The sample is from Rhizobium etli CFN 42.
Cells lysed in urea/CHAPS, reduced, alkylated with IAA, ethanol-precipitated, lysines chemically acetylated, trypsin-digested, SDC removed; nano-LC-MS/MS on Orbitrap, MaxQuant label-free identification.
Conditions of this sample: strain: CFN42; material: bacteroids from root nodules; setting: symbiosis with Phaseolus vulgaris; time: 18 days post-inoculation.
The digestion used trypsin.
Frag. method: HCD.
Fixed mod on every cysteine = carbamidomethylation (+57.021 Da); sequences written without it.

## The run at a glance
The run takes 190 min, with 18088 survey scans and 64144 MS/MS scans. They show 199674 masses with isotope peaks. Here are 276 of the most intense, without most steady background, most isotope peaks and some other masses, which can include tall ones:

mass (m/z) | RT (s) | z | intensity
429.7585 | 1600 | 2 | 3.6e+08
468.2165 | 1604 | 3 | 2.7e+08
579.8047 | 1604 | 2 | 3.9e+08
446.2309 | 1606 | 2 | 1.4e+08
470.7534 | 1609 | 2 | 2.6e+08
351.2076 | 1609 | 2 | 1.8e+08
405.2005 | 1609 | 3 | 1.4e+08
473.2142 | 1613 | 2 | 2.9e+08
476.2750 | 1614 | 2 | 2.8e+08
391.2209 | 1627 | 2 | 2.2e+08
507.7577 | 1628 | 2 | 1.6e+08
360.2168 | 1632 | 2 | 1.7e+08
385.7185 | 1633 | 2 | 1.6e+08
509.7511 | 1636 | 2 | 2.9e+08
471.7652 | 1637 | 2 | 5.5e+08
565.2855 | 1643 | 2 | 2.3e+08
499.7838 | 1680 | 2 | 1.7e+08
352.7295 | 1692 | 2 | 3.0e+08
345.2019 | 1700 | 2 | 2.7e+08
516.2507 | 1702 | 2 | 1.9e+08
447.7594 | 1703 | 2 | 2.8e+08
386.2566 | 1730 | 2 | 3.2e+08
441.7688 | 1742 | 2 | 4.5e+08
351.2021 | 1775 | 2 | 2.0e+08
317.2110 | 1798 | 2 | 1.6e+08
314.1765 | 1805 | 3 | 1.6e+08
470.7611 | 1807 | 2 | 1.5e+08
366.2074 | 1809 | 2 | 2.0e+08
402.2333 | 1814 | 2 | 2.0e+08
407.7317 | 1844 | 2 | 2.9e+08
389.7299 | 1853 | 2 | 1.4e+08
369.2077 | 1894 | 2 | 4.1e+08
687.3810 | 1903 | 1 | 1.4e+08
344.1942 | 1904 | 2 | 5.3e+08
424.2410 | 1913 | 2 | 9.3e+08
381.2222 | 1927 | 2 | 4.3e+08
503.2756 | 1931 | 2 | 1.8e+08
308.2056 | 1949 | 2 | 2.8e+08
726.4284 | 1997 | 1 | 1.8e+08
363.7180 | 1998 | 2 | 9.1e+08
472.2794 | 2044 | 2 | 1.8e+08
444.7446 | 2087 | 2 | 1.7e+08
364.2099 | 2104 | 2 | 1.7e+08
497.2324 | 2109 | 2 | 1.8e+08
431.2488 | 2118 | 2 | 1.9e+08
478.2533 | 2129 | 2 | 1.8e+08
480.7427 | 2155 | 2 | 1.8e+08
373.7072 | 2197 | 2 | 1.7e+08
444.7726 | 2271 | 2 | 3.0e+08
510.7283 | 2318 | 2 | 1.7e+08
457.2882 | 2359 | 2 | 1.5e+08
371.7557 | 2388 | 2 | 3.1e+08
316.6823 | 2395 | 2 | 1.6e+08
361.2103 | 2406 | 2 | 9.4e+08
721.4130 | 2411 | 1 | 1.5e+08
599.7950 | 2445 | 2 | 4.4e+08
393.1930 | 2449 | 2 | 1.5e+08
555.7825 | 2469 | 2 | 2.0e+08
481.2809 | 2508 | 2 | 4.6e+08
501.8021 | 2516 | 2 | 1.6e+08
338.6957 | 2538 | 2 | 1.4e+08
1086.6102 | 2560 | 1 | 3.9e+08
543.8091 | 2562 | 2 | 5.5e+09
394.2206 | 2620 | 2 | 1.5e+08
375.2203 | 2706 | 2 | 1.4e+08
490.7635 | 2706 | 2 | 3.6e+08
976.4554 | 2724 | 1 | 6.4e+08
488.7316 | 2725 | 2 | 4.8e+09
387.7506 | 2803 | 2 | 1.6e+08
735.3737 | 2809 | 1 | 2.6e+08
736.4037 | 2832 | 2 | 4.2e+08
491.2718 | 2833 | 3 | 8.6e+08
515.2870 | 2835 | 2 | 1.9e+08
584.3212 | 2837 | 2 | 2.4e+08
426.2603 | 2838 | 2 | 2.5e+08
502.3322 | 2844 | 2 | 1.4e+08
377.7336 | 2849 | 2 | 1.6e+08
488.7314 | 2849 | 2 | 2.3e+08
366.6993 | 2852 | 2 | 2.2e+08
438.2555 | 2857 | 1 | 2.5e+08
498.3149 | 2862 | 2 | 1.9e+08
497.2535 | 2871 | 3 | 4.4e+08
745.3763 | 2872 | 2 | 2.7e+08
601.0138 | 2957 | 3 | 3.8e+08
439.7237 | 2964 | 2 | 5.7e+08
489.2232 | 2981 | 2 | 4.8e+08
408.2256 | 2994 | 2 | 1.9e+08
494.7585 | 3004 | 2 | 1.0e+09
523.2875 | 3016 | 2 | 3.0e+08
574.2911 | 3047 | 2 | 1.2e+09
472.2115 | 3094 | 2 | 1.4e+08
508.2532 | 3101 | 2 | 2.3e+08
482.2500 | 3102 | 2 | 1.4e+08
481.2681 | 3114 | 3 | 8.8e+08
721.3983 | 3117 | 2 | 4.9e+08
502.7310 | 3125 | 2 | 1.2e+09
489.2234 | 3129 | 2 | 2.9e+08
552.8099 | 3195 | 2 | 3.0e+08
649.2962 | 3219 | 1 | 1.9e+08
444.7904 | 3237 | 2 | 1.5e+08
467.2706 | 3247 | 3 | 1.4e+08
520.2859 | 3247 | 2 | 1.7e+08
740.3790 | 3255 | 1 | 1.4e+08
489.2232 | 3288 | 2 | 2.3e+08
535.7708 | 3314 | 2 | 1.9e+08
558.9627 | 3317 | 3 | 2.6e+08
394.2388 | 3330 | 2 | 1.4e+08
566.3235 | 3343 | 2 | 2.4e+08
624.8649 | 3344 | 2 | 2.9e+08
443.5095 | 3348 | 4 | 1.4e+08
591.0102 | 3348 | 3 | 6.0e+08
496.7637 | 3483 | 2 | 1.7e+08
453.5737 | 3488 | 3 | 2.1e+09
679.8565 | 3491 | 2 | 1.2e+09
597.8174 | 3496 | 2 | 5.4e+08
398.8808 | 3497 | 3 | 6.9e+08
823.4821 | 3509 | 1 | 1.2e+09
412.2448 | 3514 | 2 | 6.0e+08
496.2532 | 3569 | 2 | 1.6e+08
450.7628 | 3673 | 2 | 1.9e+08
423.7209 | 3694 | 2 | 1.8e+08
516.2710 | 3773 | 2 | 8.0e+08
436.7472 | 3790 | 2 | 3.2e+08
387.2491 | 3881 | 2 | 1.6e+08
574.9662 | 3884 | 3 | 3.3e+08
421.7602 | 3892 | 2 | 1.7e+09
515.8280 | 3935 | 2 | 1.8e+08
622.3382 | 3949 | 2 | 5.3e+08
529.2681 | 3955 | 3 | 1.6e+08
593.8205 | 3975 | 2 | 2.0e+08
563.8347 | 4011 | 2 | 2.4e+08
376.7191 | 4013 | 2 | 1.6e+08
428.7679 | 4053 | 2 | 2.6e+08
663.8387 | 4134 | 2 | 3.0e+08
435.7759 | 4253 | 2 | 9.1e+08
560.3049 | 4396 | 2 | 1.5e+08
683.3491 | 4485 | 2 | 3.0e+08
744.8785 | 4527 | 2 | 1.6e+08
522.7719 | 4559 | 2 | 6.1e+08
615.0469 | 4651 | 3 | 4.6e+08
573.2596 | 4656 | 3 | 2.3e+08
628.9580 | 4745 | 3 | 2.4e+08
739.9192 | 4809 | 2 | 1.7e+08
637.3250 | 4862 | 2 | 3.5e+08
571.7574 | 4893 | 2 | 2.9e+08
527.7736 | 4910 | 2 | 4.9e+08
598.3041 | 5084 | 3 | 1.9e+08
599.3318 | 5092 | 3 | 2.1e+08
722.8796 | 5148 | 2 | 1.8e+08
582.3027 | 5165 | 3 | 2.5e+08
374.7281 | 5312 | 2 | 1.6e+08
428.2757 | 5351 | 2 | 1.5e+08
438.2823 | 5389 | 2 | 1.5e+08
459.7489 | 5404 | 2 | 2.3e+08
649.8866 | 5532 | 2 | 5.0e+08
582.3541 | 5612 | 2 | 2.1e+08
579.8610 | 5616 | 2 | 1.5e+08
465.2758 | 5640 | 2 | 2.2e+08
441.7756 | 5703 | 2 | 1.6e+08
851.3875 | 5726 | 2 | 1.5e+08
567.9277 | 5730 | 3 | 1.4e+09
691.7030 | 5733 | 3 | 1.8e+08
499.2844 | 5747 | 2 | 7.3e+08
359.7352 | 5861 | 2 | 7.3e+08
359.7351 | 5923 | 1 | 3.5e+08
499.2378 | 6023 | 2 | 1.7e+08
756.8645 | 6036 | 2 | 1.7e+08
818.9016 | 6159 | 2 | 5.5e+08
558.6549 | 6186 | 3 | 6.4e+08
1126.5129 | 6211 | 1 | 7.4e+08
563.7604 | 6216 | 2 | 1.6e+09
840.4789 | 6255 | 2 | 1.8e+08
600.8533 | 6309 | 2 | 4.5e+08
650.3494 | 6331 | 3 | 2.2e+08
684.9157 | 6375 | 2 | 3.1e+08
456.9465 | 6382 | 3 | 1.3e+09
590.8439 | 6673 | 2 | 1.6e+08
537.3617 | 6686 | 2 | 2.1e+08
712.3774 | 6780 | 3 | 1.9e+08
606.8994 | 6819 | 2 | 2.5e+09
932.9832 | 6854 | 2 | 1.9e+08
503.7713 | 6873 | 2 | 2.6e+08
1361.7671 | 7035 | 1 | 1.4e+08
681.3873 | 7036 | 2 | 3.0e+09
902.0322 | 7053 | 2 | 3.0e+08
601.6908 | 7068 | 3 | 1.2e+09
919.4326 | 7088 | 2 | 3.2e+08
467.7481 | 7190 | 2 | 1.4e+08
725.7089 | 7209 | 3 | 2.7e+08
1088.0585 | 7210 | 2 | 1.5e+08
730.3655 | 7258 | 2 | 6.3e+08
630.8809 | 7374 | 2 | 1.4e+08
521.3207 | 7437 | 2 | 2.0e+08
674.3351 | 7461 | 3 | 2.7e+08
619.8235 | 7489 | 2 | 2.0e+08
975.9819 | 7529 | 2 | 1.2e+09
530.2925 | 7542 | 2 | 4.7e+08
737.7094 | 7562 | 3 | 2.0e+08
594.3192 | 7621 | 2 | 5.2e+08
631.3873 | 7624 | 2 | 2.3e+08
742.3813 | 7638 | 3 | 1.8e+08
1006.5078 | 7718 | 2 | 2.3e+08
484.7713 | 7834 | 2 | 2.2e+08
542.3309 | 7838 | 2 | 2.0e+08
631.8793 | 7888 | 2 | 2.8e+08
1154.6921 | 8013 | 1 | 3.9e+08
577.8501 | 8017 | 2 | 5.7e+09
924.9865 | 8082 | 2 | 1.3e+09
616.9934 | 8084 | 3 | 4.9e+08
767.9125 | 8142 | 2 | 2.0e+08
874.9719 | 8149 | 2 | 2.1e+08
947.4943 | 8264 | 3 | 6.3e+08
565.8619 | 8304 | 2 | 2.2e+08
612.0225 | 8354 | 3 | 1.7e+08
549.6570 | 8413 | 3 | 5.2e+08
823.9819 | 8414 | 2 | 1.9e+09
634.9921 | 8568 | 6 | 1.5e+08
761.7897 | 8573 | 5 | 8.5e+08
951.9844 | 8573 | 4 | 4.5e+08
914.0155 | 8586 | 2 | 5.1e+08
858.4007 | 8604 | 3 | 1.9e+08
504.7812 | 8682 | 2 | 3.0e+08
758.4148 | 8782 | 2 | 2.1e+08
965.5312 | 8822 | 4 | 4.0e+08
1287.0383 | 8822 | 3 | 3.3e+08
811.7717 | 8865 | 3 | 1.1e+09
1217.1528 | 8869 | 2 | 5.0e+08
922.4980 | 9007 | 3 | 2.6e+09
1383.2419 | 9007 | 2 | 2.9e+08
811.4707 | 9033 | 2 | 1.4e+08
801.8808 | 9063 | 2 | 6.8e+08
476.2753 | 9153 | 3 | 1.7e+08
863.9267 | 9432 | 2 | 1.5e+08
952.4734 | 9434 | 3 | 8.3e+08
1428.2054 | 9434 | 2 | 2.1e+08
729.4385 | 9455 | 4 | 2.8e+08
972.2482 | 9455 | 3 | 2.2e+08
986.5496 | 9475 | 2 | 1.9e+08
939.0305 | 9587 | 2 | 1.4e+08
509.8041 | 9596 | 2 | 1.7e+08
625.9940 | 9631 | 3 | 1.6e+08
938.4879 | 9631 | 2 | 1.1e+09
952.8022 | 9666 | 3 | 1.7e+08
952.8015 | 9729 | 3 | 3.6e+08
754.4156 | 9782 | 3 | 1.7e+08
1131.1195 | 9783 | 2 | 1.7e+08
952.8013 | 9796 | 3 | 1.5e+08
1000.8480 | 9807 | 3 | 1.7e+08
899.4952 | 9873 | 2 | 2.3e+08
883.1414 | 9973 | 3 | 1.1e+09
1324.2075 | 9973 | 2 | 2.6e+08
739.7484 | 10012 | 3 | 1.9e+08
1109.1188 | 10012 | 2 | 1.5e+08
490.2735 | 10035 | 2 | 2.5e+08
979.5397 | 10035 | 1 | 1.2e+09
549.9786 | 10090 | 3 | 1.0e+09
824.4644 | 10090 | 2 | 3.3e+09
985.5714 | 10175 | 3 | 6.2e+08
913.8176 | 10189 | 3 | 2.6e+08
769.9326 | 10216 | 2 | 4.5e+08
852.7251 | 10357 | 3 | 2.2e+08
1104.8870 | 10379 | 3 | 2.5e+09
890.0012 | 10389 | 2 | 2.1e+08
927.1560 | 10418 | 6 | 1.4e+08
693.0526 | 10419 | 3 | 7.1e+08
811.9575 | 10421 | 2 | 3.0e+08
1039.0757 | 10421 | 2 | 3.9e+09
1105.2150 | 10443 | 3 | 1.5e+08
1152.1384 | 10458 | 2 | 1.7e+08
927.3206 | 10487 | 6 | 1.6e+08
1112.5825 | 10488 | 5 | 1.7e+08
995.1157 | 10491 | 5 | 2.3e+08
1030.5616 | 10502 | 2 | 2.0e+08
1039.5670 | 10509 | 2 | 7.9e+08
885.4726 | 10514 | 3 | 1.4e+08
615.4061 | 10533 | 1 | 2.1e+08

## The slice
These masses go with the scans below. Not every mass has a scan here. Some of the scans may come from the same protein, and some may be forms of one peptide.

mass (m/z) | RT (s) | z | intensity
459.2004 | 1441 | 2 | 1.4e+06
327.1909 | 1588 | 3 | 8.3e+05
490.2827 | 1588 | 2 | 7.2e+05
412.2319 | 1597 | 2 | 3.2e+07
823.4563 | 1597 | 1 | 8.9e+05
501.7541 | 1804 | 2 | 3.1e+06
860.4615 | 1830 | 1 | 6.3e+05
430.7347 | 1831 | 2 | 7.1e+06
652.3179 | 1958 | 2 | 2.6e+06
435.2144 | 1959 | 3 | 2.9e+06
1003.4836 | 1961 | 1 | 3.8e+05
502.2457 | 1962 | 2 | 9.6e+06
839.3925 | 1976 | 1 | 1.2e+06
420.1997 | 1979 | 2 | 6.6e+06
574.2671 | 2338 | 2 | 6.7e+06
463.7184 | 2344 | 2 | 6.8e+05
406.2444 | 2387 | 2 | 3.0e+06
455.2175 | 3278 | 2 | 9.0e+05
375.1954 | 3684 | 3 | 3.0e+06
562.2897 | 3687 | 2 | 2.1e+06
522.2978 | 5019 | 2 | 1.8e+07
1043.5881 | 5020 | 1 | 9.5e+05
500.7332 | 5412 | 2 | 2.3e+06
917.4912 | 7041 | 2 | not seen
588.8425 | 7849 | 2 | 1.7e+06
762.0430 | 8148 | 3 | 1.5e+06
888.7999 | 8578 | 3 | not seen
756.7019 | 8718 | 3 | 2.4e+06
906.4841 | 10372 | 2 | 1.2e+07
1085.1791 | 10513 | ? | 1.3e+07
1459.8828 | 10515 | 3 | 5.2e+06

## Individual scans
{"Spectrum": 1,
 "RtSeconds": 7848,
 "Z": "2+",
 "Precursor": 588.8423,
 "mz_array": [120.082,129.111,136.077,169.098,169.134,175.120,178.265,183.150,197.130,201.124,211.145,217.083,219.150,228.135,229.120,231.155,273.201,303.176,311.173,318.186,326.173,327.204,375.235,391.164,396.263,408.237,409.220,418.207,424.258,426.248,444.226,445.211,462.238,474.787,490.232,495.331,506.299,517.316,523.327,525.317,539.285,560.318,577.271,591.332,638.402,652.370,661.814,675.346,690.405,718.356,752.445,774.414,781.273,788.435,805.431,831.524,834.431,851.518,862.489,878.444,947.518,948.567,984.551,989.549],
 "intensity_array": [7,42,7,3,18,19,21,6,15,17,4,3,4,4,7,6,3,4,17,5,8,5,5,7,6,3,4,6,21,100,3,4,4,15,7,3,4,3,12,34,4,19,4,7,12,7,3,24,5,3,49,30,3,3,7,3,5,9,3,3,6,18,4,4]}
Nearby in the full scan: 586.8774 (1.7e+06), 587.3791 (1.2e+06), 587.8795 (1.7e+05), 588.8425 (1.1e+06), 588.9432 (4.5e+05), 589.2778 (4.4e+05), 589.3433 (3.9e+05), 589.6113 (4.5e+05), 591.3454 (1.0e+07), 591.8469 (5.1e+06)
ID: DLPVNLVPPGR (very strong)
Annotation:
ion	m/z
int PV-CO	169.13
y1+	175.12
int LP-CO	183.15
int PV	197.13
a2+	201.12
int LP	211.15
int NL	228.14
b2+	229.12
int PVN	311.17
b3+	326.17
int VNL	327.20
y4-H2O+	408.24
y4-NH3+	409.22
int LPVN	424.26
y4+	426.25
y9++	474.79
int PVNLV	523.33
y5+	525.32
b5+	539.29
y6+	638.40
b6+	652.37
y7+	752.45
y8+	851.52
y9+	948.57
b10-H2O+	984.55

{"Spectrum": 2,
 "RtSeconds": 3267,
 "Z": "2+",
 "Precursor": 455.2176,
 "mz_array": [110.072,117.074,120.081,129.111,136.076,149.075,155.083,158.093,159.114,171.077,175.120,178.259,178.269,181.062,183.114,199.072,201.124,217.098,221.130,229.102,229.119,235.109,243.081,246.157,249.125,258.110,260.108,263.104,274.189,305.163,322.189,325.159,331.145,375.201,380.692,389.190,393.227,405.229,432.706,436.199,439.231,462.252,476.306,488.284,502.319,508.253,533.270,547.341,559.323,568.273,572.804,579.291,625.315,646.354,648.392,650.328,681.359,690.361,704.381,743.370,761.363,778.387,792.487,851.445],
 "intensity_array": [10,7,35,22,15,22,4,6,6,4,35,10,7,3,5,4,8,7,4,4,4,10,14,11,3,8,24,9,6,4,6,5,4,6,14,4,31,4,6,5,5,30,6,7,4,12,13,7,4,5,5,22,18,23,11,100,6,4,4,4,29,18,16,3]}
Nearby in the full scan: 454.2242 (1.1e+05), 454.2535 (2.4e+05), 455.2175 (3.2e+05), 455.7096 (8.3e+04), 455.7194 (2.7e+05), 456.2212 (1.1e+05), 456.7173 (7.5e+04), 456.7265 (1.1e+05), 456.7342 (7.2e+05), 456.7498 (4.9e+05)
ID: MQAADAFR (very strong)
Annotation:
ion	m/z
imm(F)	120.08
y1-NH3+	158.09
y1+	175.12
b2-NH3+	243.08
int AAD	258.11
b2+	260.11
y2-NH3+	305.16
y2+	322.19
b3+	331.15
y7-H2O++	380.69
y3+	393.23
y4+	508.25
y5+	579.29
y6+	650.33
y7-NH3+	761.36
y7+	778.39
Further peaks fit a co-eluting peptide: FDSALEAR (2+, m/z 454.73): y2+ 246.16, b2+ 263.10, y3+ 375.20, y4+ 488.28, y5+ 559.32, y6+ 646.35

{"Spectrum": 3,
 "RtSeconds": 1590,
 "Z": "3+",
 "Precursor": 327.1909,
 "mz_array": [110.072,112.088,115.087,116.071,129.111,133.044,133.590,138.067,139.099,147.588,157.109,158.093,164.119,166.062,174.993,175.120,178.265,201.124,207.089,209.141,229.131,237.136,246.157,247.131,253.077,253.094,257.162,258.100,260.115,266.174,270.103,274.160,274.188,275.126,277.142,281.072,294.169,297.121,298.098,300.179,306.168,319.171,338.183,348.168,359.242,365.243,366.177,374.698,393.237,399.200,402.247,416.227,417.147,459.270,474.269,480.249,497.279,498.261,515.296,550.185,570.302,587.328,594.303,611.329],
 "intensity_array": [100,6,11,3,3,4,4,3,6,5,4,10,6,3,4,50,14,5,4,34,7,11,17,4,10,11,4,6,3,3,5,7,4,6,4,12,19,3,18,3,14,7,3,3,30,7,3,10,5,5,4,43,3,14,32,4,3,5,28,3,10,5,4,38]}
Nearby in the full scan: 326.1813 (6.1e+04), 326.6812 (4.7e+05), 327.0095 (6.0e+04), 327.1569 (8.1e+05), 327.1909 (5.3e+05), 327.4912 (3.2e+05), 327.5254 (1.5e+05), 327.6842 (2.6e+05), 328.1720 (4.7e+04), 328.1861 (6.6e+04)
ID: RHVQGGAVR (very strong)
Annotation:
ion	m/z
imm(H)	110.07
imm(R-NH3)	112.09
b2++	147.59
y1-H2O+	157.11
y1-NH3+	158.09
y1+	175.12
y2-NH3+	257.16
a2+	266.17
y2+	274.19
b2-NH3+	277.14
b2+	294.17
a3+	365.24
b3+	393.24
y4+	402.25
y5+	459.27
y6-NH3+	570.30
y6+	587.33

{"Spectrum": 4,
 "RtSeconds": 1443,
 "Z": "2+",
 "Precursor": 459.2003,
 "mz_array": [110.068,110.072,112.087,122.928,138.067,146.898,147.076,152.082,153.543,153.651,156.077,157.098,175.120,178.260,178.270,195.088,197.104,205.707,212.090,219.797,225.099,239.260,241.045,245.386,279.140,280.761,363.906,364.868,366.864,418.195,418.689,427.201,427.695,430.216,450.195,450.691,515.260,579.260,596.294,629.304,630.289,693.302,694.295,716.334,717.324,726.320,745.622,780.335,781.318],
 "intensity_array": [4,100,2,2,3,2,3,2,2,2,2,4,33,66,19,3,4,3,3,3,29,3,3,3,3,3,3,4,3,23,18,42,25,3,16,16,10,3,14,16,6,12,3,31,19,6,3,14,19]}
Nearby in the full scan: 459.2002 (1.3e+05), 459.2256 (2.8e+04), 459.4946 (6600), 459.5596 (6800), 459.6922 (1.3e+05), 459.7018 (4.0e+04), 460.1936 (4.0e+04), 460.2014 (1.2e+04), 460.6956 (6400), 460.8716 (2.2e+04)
ID: HSNAM[+15.9949]ADR (moderate)
Annotation:
ion	m/z
imm(H)	110.07
imm(R-NH3)	112.09
y1+	175.12
a2+	197.10
b2+	225.10
precursor-CH4SO++	427.20
precursor-H2O++	450.20
precursor-NH3++	450.69
y5-CH4SO+	515.26
y5+	579.26
y6-CH4SO+	629.30
y6+	693.30
y7-CH4SO+	716.33
y7+	780.34

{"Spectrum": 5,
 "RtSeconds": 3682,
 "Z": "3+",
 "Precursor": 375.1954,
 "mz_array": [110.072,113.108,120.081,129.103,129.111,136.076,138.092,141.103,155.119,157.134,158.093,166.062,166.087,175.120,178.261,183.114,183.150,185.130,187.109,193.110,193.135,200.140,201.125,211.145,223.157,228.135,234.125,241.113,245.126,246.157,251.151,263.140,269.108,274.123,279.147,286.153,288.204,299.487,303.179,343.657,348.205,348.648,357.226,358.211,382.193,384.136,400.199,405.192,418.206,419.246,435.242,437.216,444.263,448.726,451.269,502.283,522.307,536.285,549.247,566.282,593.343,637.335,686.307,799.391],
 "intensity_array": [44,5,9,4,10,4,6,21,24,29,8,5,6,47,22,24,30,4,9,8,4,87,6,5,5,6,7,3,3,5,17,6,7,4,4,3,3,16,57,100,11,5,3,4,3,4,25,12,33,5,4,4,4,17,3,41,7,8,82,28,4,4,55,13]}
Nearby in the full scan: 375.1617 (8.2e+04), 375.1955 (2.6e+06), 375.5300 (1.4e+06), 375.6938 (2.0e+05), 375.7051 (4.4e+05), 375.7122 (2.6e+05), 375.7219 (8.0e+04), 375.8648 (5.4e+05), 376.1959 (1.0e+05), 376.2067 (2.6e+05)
ID: NLPLHMDGAR (very strong)
Annotation:
ion	m/z
imm(H)	110.07
y1-NH3+	158.09
y1+	175.12
int LP-CO	183.15
a2+	200.14
int LP	211.15
int LH-CO	223.16
b2+	228.14
int HM-CO	241.11
y2+	246.16
int LH	251.15
int HM	269.11
y3-NH3+	286.15
y8+++	299.49
y3+	303.18
y6++	343.66
int PLH	348.21
int LHM	382.19
int HMD	384.14
y7++	400.20
y4+	418.21
y8++	448.73
y5+	549.25
y6+	686.31
y7+	799.39

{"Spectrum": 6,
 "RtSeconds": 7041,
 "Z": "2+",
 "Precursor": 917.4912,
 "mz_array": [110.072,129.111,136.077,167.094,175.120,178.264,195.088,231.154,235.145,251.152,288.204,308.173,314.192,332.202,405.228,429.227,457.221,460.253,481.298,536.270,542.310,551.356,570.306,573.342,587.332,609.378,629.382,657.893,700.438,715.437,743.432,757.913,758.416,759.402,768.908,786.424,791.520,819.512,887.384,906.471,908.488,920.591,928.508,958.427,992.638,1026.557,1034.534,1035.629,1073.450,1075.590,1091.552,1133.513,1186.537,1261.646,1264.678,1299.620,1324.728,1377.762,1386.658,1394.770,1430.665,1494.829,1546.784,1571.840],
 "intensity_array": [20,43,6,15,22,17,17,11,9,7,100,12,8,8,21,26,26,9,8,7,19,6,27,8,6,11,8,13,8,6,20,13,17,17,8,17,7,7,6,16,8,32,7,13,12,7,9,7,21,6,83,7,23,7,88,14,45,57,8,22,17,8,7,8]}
ID: none found

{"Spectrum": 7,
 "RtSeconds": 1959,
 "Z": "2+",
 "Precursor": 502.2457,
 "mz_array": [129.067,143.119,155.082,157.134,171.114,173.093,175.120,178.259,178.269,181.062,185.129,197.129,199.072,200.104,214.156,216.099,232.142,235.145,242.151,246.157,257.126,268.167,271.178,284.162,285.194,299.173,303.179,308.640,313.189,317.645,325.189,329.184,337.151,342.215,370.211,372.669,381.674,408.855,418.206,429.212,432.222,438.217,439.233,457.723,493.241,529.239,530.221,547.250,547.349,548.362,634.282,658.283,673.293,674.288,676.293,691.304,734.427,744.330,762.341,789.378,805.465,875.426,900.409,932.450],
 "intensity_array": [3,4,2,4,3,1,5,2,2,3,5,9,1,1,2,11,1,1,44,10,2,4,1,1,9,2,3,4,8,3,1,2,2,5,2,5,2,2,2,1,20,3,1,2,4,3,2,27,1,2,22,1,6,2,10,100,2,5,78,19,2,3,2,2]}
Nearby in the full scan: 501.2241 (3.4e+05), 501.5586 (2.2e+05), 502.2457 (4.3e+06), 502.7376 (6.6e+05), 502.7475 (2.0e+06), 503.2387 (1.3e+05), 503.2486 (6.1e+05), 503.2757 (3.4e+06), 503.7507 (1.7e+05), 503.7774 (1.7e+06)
ID: AGLAGSN[+0.9840]GEAR (very strong)
Annotation:
ion	m/z
b2+	129.07
int GL-CO	143.12
int LA-CO	157.13
int GL	171.11
y1+	175.12
int LA	185.13
a3+	214.16
int AGS	216.10
b3+	242.15
y2+	246.16
a4+	285.19
int GLAG	299.17
y6-H2O++	308.64
b4+	313.19
y6++	317.65
int LAGS	329.18
y7-H2O++	337.15
a5+	342.22
b5+	370.21
y8-H2O++	372.67
y8++	381.67
y9-H2O++	429.21
y4+	432.22
y9++	438.22
b6-H2O+	439.23
y10-H2O++	457.72
precursor-H2O++	493.24
y5-H2O+	529.24
y5-NH3+	530.22
y5+	547.25
y6+	634.28
y7-H2O+	673.29
y7+	691.30
y8-H2O+	744.33
y8+	762.34
y9+	875.43
y10+	932.45

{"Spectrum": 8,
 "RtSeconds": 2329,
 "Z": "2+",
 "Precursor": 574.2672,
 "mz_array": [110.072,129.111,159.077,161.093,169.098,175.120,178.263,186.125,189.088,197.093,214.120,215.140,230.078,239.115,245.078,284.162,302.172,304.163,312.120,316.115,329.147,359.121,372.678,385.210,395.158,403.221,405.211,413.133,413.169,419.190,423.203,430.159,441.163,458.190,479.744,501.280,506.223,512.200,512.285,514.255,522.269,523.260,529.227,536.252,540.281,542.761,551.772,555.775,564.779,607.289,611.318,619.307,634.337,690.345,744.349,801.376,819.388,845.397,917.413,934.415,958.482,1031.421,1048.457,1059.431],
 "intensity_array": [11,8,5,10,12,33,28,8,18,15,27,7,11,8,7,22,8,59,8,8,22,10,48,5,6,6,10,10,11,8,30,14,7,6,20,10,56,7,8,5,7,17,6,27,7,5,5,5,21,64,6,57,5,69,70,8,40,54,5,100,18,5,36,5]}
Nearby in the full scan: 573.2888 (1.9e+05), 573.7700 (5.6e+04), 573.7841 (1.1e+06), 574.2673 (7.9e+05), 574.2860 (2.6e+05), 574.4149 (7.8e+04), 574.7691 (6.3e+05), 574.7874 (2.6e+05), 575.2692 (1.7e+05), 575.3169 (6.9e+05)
ID: VNDEAISDER (very strong)
Annotation:
ion	m/z
y1+	175.12
a2+	186.13
b2-NH3+	197.09
b2+	214.12
int ND	230.08
int DE	245.08
y2+	304.16
b3-NH3+	312.12
int DEA	316.12
b3+	329.15
int NDE	359.12
y3+	419.19
int NDEA	430.16
b4-NH3+	441.16
b4+	458.19
y4+	506.22
b5-NH3+	512.20
b5+	529.23
y5+	619.31
y6+	690.35
y7-H2O+	801.38
y7+	819.39
y8+	934.42
y9+	1048.46
Further peaks fit a co-eluting peptide: TSLTHAMTER (2+, m/z 573.78): b2+ 189.09, b3+ 302.17, b4+ 403.22, y3+ 405.21, y4+ 536.25, b5+ 540.28, y5+ 607.29, b6+ 611.32, y6+ 744.35, y7+ 845.40, y8+ 958.48

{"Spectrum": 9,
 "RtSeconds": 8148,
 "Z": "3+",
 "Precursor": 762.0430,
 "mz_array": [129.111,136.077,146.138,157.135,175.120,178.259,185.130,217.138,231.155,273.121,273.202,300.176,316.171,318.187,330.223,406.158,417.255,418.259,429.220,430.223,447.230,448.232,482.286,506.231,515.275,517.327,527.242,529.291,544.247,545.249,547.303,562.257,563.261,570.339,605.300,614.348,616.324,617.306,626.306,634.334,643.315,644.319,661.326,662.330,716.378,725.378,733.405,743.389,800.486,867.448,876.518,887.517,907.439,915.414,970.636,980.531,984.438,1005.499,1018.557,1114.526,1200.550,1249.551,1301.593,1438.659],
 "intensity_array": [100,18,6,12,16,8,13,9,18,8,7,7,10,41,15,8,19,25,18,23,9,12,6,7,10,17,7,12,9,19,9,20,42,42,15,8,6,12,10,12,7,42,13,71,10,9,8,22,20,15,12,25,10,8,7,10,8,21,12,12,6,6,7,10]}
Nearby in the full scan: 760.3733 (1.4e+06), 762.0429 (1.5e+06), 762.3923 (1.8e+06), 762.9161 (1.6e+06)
ID: LQM[+15.9949]GGSDQWGNIINGVDLGHR selected as M+1 (moderate); alternatively LQMGGSDQW[+15.9949]GNIINGVDLGHR selected as M+1 (very weak)
Annotation for the leading candidate:
ion	m/z
y1+	175.12
y4+	482.29
y8+	867.45
y9+	980.53

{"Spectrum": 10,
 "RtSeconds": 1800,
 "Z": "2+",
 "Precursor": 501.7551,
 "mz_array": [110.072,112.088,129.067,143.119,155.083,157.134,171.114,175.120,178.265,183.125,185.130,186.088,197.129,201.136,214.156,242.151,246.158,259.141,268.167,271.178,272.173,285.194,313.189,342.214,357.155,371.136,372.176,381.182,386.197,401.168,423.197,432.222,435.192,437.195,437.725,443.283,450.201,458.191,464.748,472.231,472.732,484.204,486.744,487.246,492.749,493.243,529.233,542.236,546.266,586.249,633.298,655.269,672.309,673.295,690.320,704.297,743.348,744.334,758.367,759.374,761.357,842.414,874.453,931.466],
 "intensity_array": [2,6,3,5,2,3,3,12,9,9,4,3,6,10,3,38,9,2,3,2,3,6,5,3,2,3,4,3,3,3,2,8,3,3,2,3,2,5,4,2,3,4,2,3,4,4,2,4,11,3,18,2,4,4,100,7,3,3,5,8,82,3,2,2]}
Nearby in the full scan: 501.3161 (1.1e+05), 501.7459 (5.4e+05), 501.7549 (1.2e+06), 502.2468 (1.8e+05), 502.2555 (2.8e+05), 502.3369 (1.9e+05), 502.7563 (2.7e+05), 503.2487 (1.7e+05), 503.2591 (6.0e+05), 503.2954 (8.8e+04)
Against scan 7, this peptide measures about 0.98 Da lighter. Recurring here: that scan's b2+, b3+, b4+, y1+, y2+ and y4+. Moved by the same mass, divided by the ion's charge: that scan's y5+ to 546.27, y6+ to 633.30, y7+ to 690.32, y8+ to 761.36, y8++ to 381.18.
ID: AGLAGSNGEAR (very strong)
Annotation:
ion	m/z
imm(R-NH3)	112.09
b2+	129.07
int GL-CO	143.12
int LA-CO	157.13
int GL	171.11
y1+	175.12
int LA	185.13
a3+	214.16
b3+	242.15
y2+	246.16
a4+	285.19
b4+	313.19
y8-H2O++	372.18
y8++	381.18
y4+	432.22
y9++	437.73
precursor-H2O++	492.75
precursor-NH3++	493.24
y5+	546.27
y6+	633.30
y7-H2O+	672.31
y7-NH3+	673.30
y7+	690.32
y8-H2O+	743.35
y8-NH3+	744.33
y8+	761.36
y10+	931.47

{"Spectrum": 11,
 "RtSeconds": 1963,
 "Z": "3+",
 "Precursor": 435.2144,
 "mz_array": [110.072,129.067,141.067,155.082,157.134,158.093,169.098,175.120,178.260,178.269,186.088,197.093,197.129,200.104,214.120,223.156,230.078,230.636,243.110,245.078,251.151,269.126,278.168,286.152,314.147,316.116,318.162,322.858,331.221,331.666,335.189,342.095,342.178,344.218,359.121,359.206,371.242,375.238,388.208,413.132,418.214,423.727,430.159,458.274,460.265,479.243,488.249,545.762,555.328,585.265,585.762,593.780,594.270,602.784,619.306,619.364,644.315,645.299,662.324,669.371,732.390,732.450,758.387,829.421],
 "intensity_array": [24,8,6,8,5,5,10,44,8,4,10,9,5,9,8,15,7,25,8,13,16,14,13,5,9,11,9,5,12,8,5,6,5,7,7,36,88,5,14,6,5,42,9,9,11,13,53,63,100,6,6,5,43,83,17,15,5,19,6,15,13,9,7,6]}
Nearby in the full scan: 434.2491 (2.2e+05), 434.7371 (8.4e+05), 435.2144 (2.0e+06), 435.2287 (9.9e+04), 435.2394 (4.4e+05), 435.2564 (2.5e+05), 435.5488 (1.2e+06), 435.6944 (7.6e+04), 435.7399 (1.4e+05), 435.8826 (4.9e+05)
Relative to scan 8, the neutral mass is about 156.10 Da heavier. Shared peaks include that scan's b2+ and y1+. Shifted by that mass: scan 8's y2+ to 460.27 (y3+ here), y4+ to 662.32 (y5+ here).
ID: VNDEAISDERR (very strong)
Annotation:
ion	m/z
y1-NH3+	158.09
y1+	175.12
b2-NH3+	197.09
b2+	214.12
int ND	230.08
y3++	230.64
int DE	245.08
int ER	286.15
int DEA	316.12
y2+	331.22
y5++	331.67
int NDE	359.12
y6++	388.21
y7++	423.73
int NDEA	430.16
y3+	460.27
y8-H2O++	479.24
y8++	488.25
y9++	545.76
y10-H2O++	593.78
y10-NH3++	594.27
y10++	602.78
y5-H2O+	644.32
y5-NH3+	645.30
y5+	662.32
y6-NH3+	758.39
y7-NH3+	829.42
Further peaks fit a co-eluting peptide: AGANPVPSR (2+, m/z 434.74): b2+ 129.07, b3+ 200.10, b4+ 314.15, y3+ 359.21, y4+ 458.27, y5+ 555.33, y6+ 669.37

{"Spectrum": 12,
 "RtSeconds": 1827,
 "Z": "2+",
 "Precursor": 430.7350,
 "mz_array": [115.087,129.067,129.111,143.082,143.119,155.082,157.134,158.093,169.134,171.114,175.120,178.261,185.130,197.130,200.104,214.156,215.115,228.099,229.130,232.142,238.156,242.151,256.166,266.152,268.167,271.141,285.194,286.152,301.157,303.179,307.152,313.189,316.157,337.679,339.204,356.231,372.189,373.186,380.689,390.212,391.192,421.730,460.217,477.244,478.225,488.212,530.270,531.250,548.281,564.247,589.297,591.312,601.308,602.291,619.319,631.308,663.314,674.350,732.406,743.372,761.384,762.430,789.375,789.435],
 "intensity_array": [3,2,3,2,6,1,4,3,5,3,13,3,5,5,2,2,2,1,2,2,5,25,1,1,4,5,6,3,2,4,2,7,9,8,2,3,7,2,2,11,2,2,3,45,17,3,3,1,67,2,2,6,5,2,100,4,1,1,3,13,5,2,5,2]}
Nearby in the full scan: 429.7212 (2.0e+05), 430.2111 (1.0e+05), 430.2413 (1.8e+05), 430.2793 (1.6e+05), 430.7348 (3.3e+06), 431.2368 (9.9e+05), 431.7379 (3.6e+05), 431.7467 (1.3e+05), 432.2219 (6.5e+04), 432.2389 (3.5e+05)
ID: AGIAASSAGR (very strong)
Annotation:
ion	m/z
int AA-CO	115.09
b2+	129.07
int AA	143.08
int GI-CO	143.12
int IA-CO	157.13
y1-NH3+	158.09
int GI	171.11
y1+	175.12
int IA	185.13
a3+	214.16
y2-NH3+	215.12
y2+	232.14
b3+	242.15
int IAA	256.17
a4+	285.19
y3-NH3+	286.15
y7-H2O++	301.16
y3+	303.18
b4+	313.19
y4-NH3+	373.19
y4+	390.21
precursor-H2O++	421.73
y5-NH3+	460.22
y5+	477.24
y6-H2O+	530.27
y6-NH3+	531.25
y6+	548.28
y7-H2O+	601.31
y7-NH3+	602.29
y7+	619.32
y8+	732.41

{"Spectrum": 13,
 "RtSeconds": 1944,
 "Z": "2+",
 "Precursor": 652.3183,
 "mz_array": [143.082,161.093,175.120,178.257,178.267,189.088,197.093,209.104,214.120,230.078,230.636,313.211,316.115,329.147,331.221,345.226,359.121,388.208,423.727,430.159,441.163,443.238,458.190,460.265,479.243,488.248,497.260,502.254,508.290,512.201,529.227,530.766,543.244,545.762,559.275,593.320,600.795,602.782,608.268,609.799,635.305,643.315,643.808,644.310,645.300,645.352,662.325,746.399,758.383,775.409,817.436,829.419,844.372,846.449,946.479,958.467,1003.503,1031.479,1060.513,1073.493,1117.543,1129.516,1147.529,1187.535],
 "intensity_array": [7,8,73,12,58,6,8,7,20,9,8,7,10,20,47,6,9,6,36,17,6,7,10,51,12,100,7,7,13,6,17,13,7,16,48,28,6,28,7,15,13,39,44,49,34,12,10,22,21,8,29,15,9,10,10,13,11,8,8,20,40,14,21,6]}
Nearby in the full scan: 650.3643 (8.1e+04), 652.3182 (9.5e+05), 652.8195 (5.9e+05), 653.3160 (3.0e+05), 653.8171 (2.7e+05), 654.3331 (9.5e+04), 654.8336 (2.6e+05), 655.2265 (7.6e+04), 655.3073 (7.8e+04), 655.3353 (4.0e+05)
The same neutral mass as scan 11, in a different charge state and at about the same time. Shared peaks include scan 11's y2+, y3+, y5+, y6++, y7++, y8++, y9++ and y10++.
ID: VNDEAISDERR (very strong)
Annotation:
ion	m/z
y1+	175.12
b2-NH3+	197.09
b2+	214.12
int ND	230.08
y2-H2O+	313.21
int DEA	316.12
b3+	329.15
y2+	331.22
int NDE	359.12
y6++	388.21
y7++	423.73
int NDEA	430.16
b4-NH3+	441.16
y3-NH3+	443.24
b4+	458.19
y3+	460.27
y8-H2O++	479.24
y8++	488.25
b5-NH3+	512.20
b5+	529.23
y9++	545.76
y10++	602.78
precursor-H2O++	643.32
precursor-NH3++	643.81
y5-H2O+	644.31
y5-NH3+	645.30
y5+	662.33
y6-NH3+	758.38
y6+	775.41
y7-NH3+	829.42
b8+	844.37
y7+	846.45
y8-NH3+	958.47
y9-NH3+	1073.49
b10+	1129.52
y10-NH3+	1187.54

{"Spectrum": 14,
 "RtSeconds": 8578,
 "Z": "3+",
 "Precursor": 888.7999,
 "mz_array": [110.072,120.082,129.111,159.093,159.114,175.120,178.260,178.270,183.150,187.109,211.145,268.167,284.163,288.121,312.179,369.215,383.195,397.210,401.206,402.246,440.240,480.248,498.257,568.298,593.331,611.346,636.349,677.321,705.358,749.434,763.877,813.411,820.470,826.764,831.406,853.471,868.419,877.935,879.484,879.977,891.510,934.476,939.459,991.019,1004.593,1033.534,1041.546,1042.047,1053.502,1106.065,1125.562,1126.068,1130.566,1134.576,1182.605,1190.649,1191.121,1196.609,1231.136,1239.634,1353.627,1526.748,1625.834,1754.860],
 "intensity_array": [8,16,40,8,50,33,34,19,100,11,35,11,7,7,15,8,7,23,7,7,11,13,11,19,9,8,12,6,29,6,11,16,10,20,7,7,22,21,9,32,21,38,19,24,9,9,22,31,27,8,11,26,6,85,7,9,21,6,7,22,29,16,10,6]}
ID: no reliable match

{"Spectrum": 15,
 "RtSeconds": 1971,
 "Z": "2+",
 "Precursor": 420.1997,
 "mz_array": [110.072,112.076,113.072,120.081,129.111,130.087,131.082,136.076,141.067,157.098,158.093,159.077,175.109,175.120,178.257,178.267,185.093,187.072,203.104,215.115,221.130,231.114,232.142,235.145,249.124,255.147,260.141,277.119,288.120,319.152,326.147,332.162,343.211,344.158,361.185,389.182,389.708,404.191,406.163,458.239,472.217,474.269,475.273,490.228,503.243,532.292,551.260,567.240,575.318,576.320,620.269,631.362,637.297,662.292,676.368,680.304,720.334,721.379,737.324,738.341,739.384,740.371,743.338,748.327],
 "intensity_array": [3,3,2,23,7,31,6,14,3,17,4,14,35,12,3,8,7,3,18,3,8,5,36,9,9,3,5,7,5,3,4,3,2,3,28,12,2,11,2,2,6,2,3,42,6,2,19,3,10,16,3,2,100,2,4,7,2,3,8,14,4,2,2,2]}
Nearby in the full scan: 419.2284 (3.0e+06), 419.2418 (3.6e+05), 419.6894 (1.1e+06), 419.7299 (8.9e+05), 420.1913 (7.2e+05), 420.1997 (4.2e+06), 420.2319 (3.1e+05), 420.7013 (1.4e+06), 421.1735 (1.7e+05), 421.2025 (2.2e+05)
ID: TTFEEGR (very strong)
Annotation:
ion	m/z
imm(F)	120.08
y1-NH3+	158.09
int EG-CO	159.08
a2+	175.11
y1+	175.12
b2-H2O+	185.09
int EG	187.07
b2+	203.10
y2-NH3+	215.12
int TF-CO	221.13
int TF-H2O	231.11
y2+	232.14
int TF	249.12
int FE	277.12
y5++	319.15
b3-H2O+	332.16
y3-NH3+	344.16
y3+	361.19
int FEE	406.16
y4-H2O+	472.22
y4+	490.23
y5-NH3+	620.27
y5+	637.30
y6-H2O+	720.33
y6+	738.34

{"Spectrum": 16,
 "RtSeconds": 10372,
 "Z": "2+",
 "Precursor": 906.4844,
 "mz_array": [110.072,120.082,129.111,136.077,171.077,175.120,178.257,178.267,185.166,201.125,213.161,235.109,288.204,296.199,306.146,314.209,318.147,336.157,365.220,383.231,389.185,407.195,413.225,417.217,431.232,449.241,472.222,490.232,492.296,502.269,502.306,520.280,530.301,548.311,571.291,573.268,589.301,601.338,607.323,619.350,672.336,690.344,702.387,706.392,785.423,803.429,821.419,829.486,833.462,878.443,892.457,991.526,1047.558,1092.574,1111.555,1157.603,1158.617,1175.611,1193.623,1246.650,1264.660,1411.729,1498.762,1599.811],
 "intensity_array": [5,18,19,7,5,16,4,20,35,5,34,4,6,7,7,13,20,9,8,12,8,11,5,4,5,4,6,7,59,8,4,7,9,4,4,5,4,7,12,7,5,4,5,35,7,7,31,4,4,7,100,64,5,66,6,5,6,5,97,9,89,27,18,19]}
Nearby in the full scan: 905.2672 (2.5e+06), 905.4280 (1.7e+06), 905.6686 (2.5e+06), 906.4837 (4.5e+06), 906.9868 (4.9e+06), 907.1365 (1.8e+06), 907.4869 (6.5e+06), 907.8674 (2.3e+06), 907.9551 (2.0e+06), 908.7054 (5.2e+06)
ID: LVTSFATTVADVDGFLR (very strong)
Annotation:
ion	m/z
imm(F)	120.08
y1+	175.12
a2+	185.17
int VT	201.13
b2+	213.16
int SF	235.11
y2+	288.20
b3-H2O+	296.20
int SFA	306.15
b3+	314.21
int TSF-H2O	318.15
int TSF	336.16
b4-H2O+	383.23
int TSFA	407.20
y4+	492.30
b5-H2O+	530.30
b5+	548.31
b6-H2O+	601.34
y5+	607.32
b6+	619.35
b7-H2O+	702.39
y6+	706.39
b8-H2O+	803.43
y7+	821.42
y8+	892.46
y9+	991.53
y10+	1092.57
y11-H2O+	1175.61
y11+	1193.62
y12-H2O+	1246.65
y12+	1264.66
y13+	1411.73
y14+	1498.76
y15+	1599.81

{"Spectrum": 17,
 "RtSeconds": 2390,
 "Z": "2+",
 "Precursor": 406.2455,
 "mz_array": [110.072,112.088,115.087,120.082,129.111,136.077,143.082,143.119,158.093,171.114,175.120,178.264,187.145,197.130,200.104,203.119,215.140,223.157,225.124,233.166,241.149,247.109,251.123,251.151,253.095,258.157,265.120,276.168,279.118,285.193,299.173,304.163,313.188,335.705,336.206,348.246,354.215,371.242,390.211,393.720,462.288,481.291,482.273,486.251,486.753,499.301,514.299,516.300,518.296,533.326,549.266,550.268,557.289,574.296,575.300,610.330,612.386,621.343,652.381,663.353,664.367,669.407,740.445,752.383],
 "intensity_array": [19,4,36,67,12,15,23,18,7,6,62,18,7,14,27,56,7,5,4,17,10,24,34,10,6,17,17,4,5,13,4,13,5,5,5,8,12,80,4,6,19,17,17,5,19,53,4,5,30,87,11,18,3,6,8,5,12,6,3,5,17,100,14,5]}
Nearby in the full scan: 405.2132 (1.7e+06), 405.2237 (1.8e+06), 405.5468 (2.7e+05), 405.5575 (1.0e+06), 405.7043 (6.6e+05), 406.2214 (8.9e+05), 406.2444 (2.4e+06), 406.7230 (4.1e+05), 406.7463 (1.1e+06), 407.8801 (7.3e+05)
ID: AAGLQPVR (very strong)
Annotation:
ion	m/z
imm(R-NH3)	112.09
a2+	115.09
b2+	143.08
y1-NH3+	158.09
y1+	175.12
b3+	200.10
a4+	285.19
int GLQ	299.17
b4+	313.19
y3-NH3+	354.22
y3+	371.24
y4-H2O+	481.29
y4-NH3+	482.27
y4+	499.30
y5+	612.39
y6-NH3+	652.38
y6+	669.41
y7+	740.45

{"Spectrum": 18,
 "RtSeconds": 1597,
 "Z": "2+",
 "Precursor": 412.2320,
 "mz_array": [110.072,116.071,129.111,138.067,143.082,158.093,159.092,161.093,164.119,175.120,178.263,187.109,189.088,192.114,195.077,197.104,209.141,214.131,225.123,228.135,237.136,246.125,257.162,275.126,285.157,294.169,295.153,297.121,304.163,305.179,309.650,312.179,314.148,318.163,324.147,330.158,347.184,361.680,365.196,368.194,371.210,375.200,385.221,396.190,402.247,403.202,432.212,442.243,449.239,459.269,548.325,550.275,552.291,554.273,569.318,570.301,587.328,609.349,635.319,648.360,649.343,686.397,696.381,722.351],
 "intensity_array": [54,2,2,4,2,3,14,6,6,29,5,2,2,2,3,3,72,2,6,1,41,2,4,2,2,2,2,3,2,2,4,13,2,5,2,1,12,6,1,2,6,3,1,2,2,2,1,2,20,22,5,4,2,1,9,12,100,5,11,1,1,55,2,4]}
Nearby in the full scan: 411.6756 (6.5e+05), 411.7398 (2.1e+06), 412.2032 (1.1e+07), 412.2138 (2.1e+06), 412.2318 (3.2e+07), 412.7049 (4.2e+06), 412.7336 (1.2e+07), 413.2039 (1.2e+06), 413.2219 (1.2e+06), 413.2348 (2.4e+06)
Against scan 3, this peptide measures about 156.10 Da lighter. The peaks in common include scan 3's y1+, y4+, y5+ and y6+. Shifted by that mass: scan 3's b3+ to 237.14 (b2+ here).
ID: HVQGGAVR (very strong)
Annotation:
ion	m/z
imm(H)	110.07
y1-NH3+	158.09
y1+	175.12
a2+	209.14
int VQ	228.14
b2+	237.14
y2-NH3+	257.16
int VQG	285.16
y6++	294.17
int QGGA	314.15
b3-H2O+	347.18
b3+	365.20
y4-NH3+	385.22
y4+	402.25
y5-NH3+	442.24
y5+	459.27
b6+	550.28
y6-NH3+	570.30
y6+	587.33
b7+	649.34
y7+	686.40

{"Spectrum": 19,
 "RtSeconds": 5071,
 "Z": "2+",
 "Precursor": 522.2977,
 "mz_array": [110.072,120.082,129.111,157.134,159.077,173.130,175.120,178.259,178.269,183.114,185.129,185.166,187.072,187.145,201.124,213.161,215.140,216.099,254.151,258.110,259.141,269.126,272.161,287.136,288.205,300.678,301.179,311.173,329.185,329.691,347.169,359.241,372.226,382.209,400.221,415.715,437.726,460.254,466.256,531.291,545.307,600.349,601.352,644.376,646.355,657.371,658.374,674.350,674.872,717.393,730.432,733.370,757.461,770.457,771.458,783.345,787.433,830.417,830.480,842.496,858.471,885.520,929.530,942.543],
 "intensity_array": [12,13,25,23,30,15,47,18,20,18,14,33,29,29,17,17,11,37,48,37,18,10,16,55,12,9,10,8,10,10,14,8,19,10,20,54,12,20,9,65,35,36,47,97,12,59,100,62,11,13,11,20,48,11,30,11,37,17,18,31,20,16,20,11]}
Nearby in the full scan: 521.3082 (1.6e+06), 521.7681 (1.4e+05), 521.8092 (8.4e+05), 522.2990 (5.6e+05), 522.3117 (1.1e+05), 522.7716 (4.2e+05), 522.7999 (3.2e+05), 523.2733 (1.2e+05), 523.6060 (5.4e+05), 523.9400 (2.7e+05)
ID: TGGAIIAIGDR (very strong)
Annotation:
ion	m/z
b2+	159.08
y1+	175.12
b3+	216.10
a4+	259.14
b4-H2O+	269.13
b4+	287.14
y3+	347.17
a5+	372.23
b5-H2O+	382.21
b5+	400.22
y4+	460.25
y5+	531.29
y6+	644.38
y7+	757.46
y9+	885.52
y10+	942.54
Further peaks fit a co-eluting peptide: LSALGPGGLTR (2+, m/z 521.31): b2+ 201.12, b3+ 272.16, y6+ 600.35, y7+ 657.37, y8+ 770.46

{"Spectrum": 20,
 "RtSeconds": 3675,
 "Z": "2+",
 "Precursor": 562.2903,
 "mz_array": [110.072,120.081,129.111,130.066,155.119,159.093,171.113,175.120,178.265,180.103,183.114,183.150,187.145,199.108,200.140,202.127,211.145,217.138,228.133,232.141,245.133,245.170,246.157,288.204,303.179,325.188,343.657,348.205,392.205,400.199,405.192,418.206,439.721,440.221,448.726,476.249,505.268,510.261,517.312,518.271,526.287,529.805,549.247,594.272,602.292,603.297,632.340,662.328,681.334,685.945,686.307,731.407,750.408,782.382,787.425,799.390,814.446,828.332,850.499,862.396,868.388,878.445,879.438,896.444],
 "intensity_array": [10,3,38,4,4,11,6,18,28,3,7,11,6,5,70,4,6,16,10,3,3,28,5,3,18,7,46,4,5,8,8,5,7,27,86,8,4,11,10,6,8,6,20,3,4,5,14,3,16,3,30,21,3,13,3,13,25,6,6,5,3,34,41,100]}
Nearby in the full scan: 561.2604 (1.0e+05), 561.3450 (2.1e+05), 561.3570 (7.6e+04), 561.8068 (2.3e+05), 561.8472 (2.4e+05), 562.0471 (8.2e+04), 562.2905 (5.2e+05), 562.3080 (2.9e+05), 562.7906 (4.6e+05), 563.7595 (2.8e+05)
Same neutral mass as scan 5, at another charge and at about the same time. Shared peaks include scan 5's y3+, y4+, y5+, y6+, y6++, y7+, y7++ and y8++.
ID: NLPLHMDGAR (very strong)
Annotation:
ion	m/z
imm(H)	110.07
y1+	175.12
int LP-CO	183.15
a2+	200.14
int LP	211.15
b2+	228.13
y2+	246.16
y3+	303.18
b3+	325.19
y6++	343.66
int PLH	348.21
y7++	400.20
y4+	418.21
y8++	448.73
y9++	505.27
y5+	549.25
int PLHMD	594.27
y6+	686.31
y7+	799.39
y8+	896.44

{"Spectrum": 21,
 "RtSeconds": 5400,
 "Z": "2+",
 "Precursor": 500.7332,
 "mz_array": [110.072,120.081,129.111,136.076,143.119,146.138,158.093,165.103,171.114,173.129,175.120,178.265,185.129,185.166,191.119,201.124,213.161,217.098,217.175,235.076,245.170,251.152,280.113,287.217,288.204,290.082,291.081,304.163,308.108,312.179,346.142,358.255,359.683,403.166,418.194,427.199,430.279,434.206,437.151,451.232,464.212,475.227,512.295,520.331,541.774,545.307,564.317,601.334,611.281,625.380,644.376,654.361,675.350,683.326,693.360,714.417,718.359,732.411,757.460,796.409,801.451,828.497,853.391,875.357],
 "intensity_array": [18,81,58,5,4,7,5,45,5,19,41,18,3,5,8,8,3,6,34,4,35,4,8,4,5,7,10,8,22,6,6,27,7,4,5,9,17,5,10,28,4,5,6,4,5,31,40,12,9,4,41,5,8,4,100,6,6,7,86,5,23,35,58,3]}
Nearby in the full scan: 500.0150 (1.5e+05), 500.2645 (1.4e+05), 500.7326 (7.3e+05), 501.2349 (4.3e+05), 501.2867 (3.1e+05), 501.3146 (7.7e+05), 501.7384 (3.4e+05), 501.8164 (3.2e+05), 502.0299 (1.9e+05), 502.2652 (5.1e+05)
ID: FCEIFER (very strong)
Annotation:
ion	m/z
imm(F)	120.08
y1-NH3+	158.09
y1+	175.12
a2+	280.11
y2+	304.16
b2+	308.11
int CEI	403.17
y6-H2O++	418.19
y6++	427.20
y3-NH3+	434.21
b3+	437.15
y3+	451.23
y4+	564.32
y5-H2O+	675.35
y5+	693.36
y6+	853.39

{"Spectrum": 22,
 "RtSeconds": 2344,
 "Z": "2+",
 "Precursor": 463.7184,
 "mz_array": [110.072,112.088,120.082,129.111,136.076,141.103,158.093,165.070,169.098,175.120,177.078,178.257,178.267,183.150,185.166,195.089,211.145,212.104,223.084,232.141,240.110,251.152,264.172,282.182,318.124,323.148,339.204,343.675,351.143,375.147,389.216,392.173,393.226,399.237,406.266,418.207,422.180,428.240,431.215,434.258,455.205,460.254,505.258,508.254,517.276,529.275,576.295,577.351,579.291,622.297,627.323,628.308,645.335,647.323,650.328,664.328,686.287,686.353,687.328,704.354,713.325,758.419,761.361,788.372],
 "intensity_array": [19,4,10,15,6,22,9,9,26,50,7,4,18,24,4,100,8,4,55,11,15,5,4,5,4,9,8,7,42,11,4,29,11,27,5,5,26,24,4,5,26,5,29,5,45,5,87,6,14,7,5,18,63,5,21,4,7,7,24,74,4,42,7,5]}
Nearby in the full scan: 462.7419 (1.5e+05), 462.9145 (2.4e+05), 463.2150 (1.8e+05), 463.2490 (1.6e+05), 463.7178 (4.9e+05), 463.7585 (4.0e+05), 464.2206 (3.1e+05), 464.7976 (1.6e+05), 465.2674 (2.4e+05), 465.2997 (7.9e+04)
ID: M[+15.9949]QAADAFR selected as M+1 (strong)
Annotation:
ion	m/z
imm(R-NH3)	112.09
imm(F)	120.08
y1-NH3+	158.09
y1+	175.12
b2-CH4SO+	212.10
y3+	393.23
precursor-CH4SO++	431.22
y4+	508.25
y5+	579.29
y6+	650.33
y7-NH3+	761.36

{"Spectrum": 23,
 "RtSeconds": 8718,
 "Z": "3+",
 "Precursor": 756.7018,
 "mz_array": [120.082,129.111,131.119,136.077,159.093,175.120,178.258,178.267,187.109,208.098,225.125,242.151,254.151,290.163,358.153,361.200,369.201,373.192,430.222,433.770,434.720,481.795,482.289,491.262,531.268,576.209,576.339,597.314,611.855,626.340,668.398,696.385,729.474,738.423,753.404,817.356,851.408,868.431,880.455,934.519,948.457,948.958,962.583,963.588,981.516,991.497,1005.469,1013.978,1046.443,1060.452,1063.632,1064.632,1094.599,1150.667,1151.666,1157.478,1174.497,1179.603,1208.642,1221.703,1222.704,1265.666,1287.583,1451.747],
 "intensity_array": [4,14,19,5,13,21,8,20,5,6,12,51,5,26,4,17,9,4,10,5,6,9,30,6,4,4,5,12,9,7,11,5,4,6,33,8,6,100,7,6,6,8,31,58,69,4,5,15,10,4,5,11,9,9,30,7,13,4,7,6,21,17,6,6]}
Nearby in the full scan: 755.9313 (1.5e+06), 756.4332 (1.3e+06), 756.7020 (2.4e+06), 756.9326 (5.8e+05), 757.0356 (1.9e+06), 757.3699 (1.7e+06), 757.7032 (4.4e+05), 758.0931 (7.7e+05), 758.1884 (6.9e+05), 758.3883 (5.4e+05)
ID: LQMGGSDQWGNIIN[+0.9840]GVDLGHR (very strong)
Annotation:
ion	m/z
imm(W)	159.09
y1+	175.12
b2-NH3+	225.13
b2+	242.15
int WGN	358.15
y3+	369.20
b3+	373.19
y8++	434.72
y4+	482.29
y9++	491.26
y5+	597.31
y6+	696.39
y7+	753.40
b8+	817.36
y8-NH3+	851.41
y8+	868.43
y18++	948.46
y18++ iso1	948.96
y9+	981.52
y19-NH3++	1005.47
y19++	1013.98
b10+	1060.45
y10+	1094.60
b11-NH3+	1157.48
b11+	1174.50
y11+	1208.64
y12+	1265.67
b12+	1287.58
y13+	1451.75

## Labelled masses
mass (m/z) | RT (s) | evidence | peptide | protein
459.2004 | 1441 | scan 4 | HSNAM[+15.9949]ADR (uncertain) | L-threonine aldolase (Q2K4B2), if the peptide is right
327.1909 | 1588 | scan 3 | RHVQGGAVR | tyrS
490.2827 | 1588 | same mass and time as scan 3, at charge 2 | RHVQGGAVR | tyrS
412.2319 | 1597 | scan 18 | HVQGGAVR | tyrS
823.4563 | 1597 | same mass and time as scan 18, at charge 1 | HVQGGAVR | tyrS
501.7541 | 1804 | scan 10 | AGLAGSNGEAR | tyrS
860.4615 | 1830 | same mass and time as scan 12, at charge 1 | AGIAASSAGR | L-threonine aldolase (Q2K4B2)
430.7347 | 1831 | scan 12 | AGIAASSAGR | L-threonine aldolase (Q2K4B2)
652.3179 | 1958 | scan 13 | VNDEAISDERR | tyrS
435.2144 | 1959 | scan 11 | VNDEAISDERR | tyrS
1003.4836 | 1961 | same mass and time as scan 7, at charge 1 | AGLAGSN[+0.9840]GEAR | tyrS
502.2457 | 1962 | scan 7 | AGLAGSN[+0.9840]GEAR | tyrS
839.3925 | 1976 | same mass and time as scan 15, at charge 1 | TTFEEGR | tyrS
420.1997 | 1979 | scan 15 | TTFEEGR | tyrS
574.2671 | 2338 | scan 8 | VNDEAISDER | tyrS
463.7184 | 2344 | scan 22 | M[+15.9949]QAADAFR selected as M+1 | hutHch
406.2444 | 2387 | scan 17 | AAGLQPVR | hutHch
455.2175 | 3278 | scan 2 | MQAADAFR | hutHch
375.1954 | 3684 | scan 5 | NLPLHMDGAR | L-threonine aldolase (Q2K4B2)
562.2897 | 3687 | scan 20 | NLPLHMDGAR | L-threonine aldolase (Q2K4B2)
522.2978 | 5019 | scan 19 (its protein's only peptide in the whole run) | TGGAIIAIGDR | Hypothetical conserved protein (Q2K4C8) (rests on one peptide)
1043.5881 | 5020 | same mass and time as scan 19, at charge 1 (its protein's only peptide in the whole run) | TGGAIIAIGDR | Hypothetical conserved protein (Q2K4C8) (rests on one peptide)
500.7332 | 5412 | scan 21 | FCEIFER | L-threonine aldolase (Q2K4B2)
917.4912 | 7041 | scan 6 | unlabelled | -
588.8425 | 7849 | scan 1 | DLPVNLVPPGR | hutHch
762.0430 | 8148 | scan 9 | LQM[+15.9949]GGSDQWGNIINGVDLGHR selected as M+1 (uncertain) | tyrS, if the peptide is right
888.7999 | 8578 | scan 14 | unlabelled | -
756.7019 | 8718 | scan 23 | LQMGGSDQWGNIIN[+0.9840]GVDLGHR | tyrS
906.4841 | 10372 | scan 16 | LVTSFATTVADVDGFLR | L-threonine aldolase (Q2K4B2)
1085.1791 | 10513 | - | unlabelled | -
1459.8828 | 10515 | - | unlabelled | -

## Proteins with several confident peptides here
- Scans 1, 2, 17 and 22: 3 peptides of Histidine ammonia-lyase protein (hutHch, Q2KDB2). These scans cover residues 173-188 and 361-371 of its 525 residues.
- Scans 3, 7, 8, 10, 11, 13, 15, 18 and 23: 7 peptides of Tyrosine--tRNA ligase (tyrS, Q2K7Z8). These scans cover residues 195-215, 325-331 and 359-389 of its 418 residues. Scan 9 may belong here too.
- Scans 5, 12, 16, 20 and 21: 4 peptides of L-threonine aldolase (RHE_CH03568, Q2K4B2). These scans cover residues 43-49, 165-174, 270-279 and 330-346 of its 350 residues. Scan 4 may belong here too.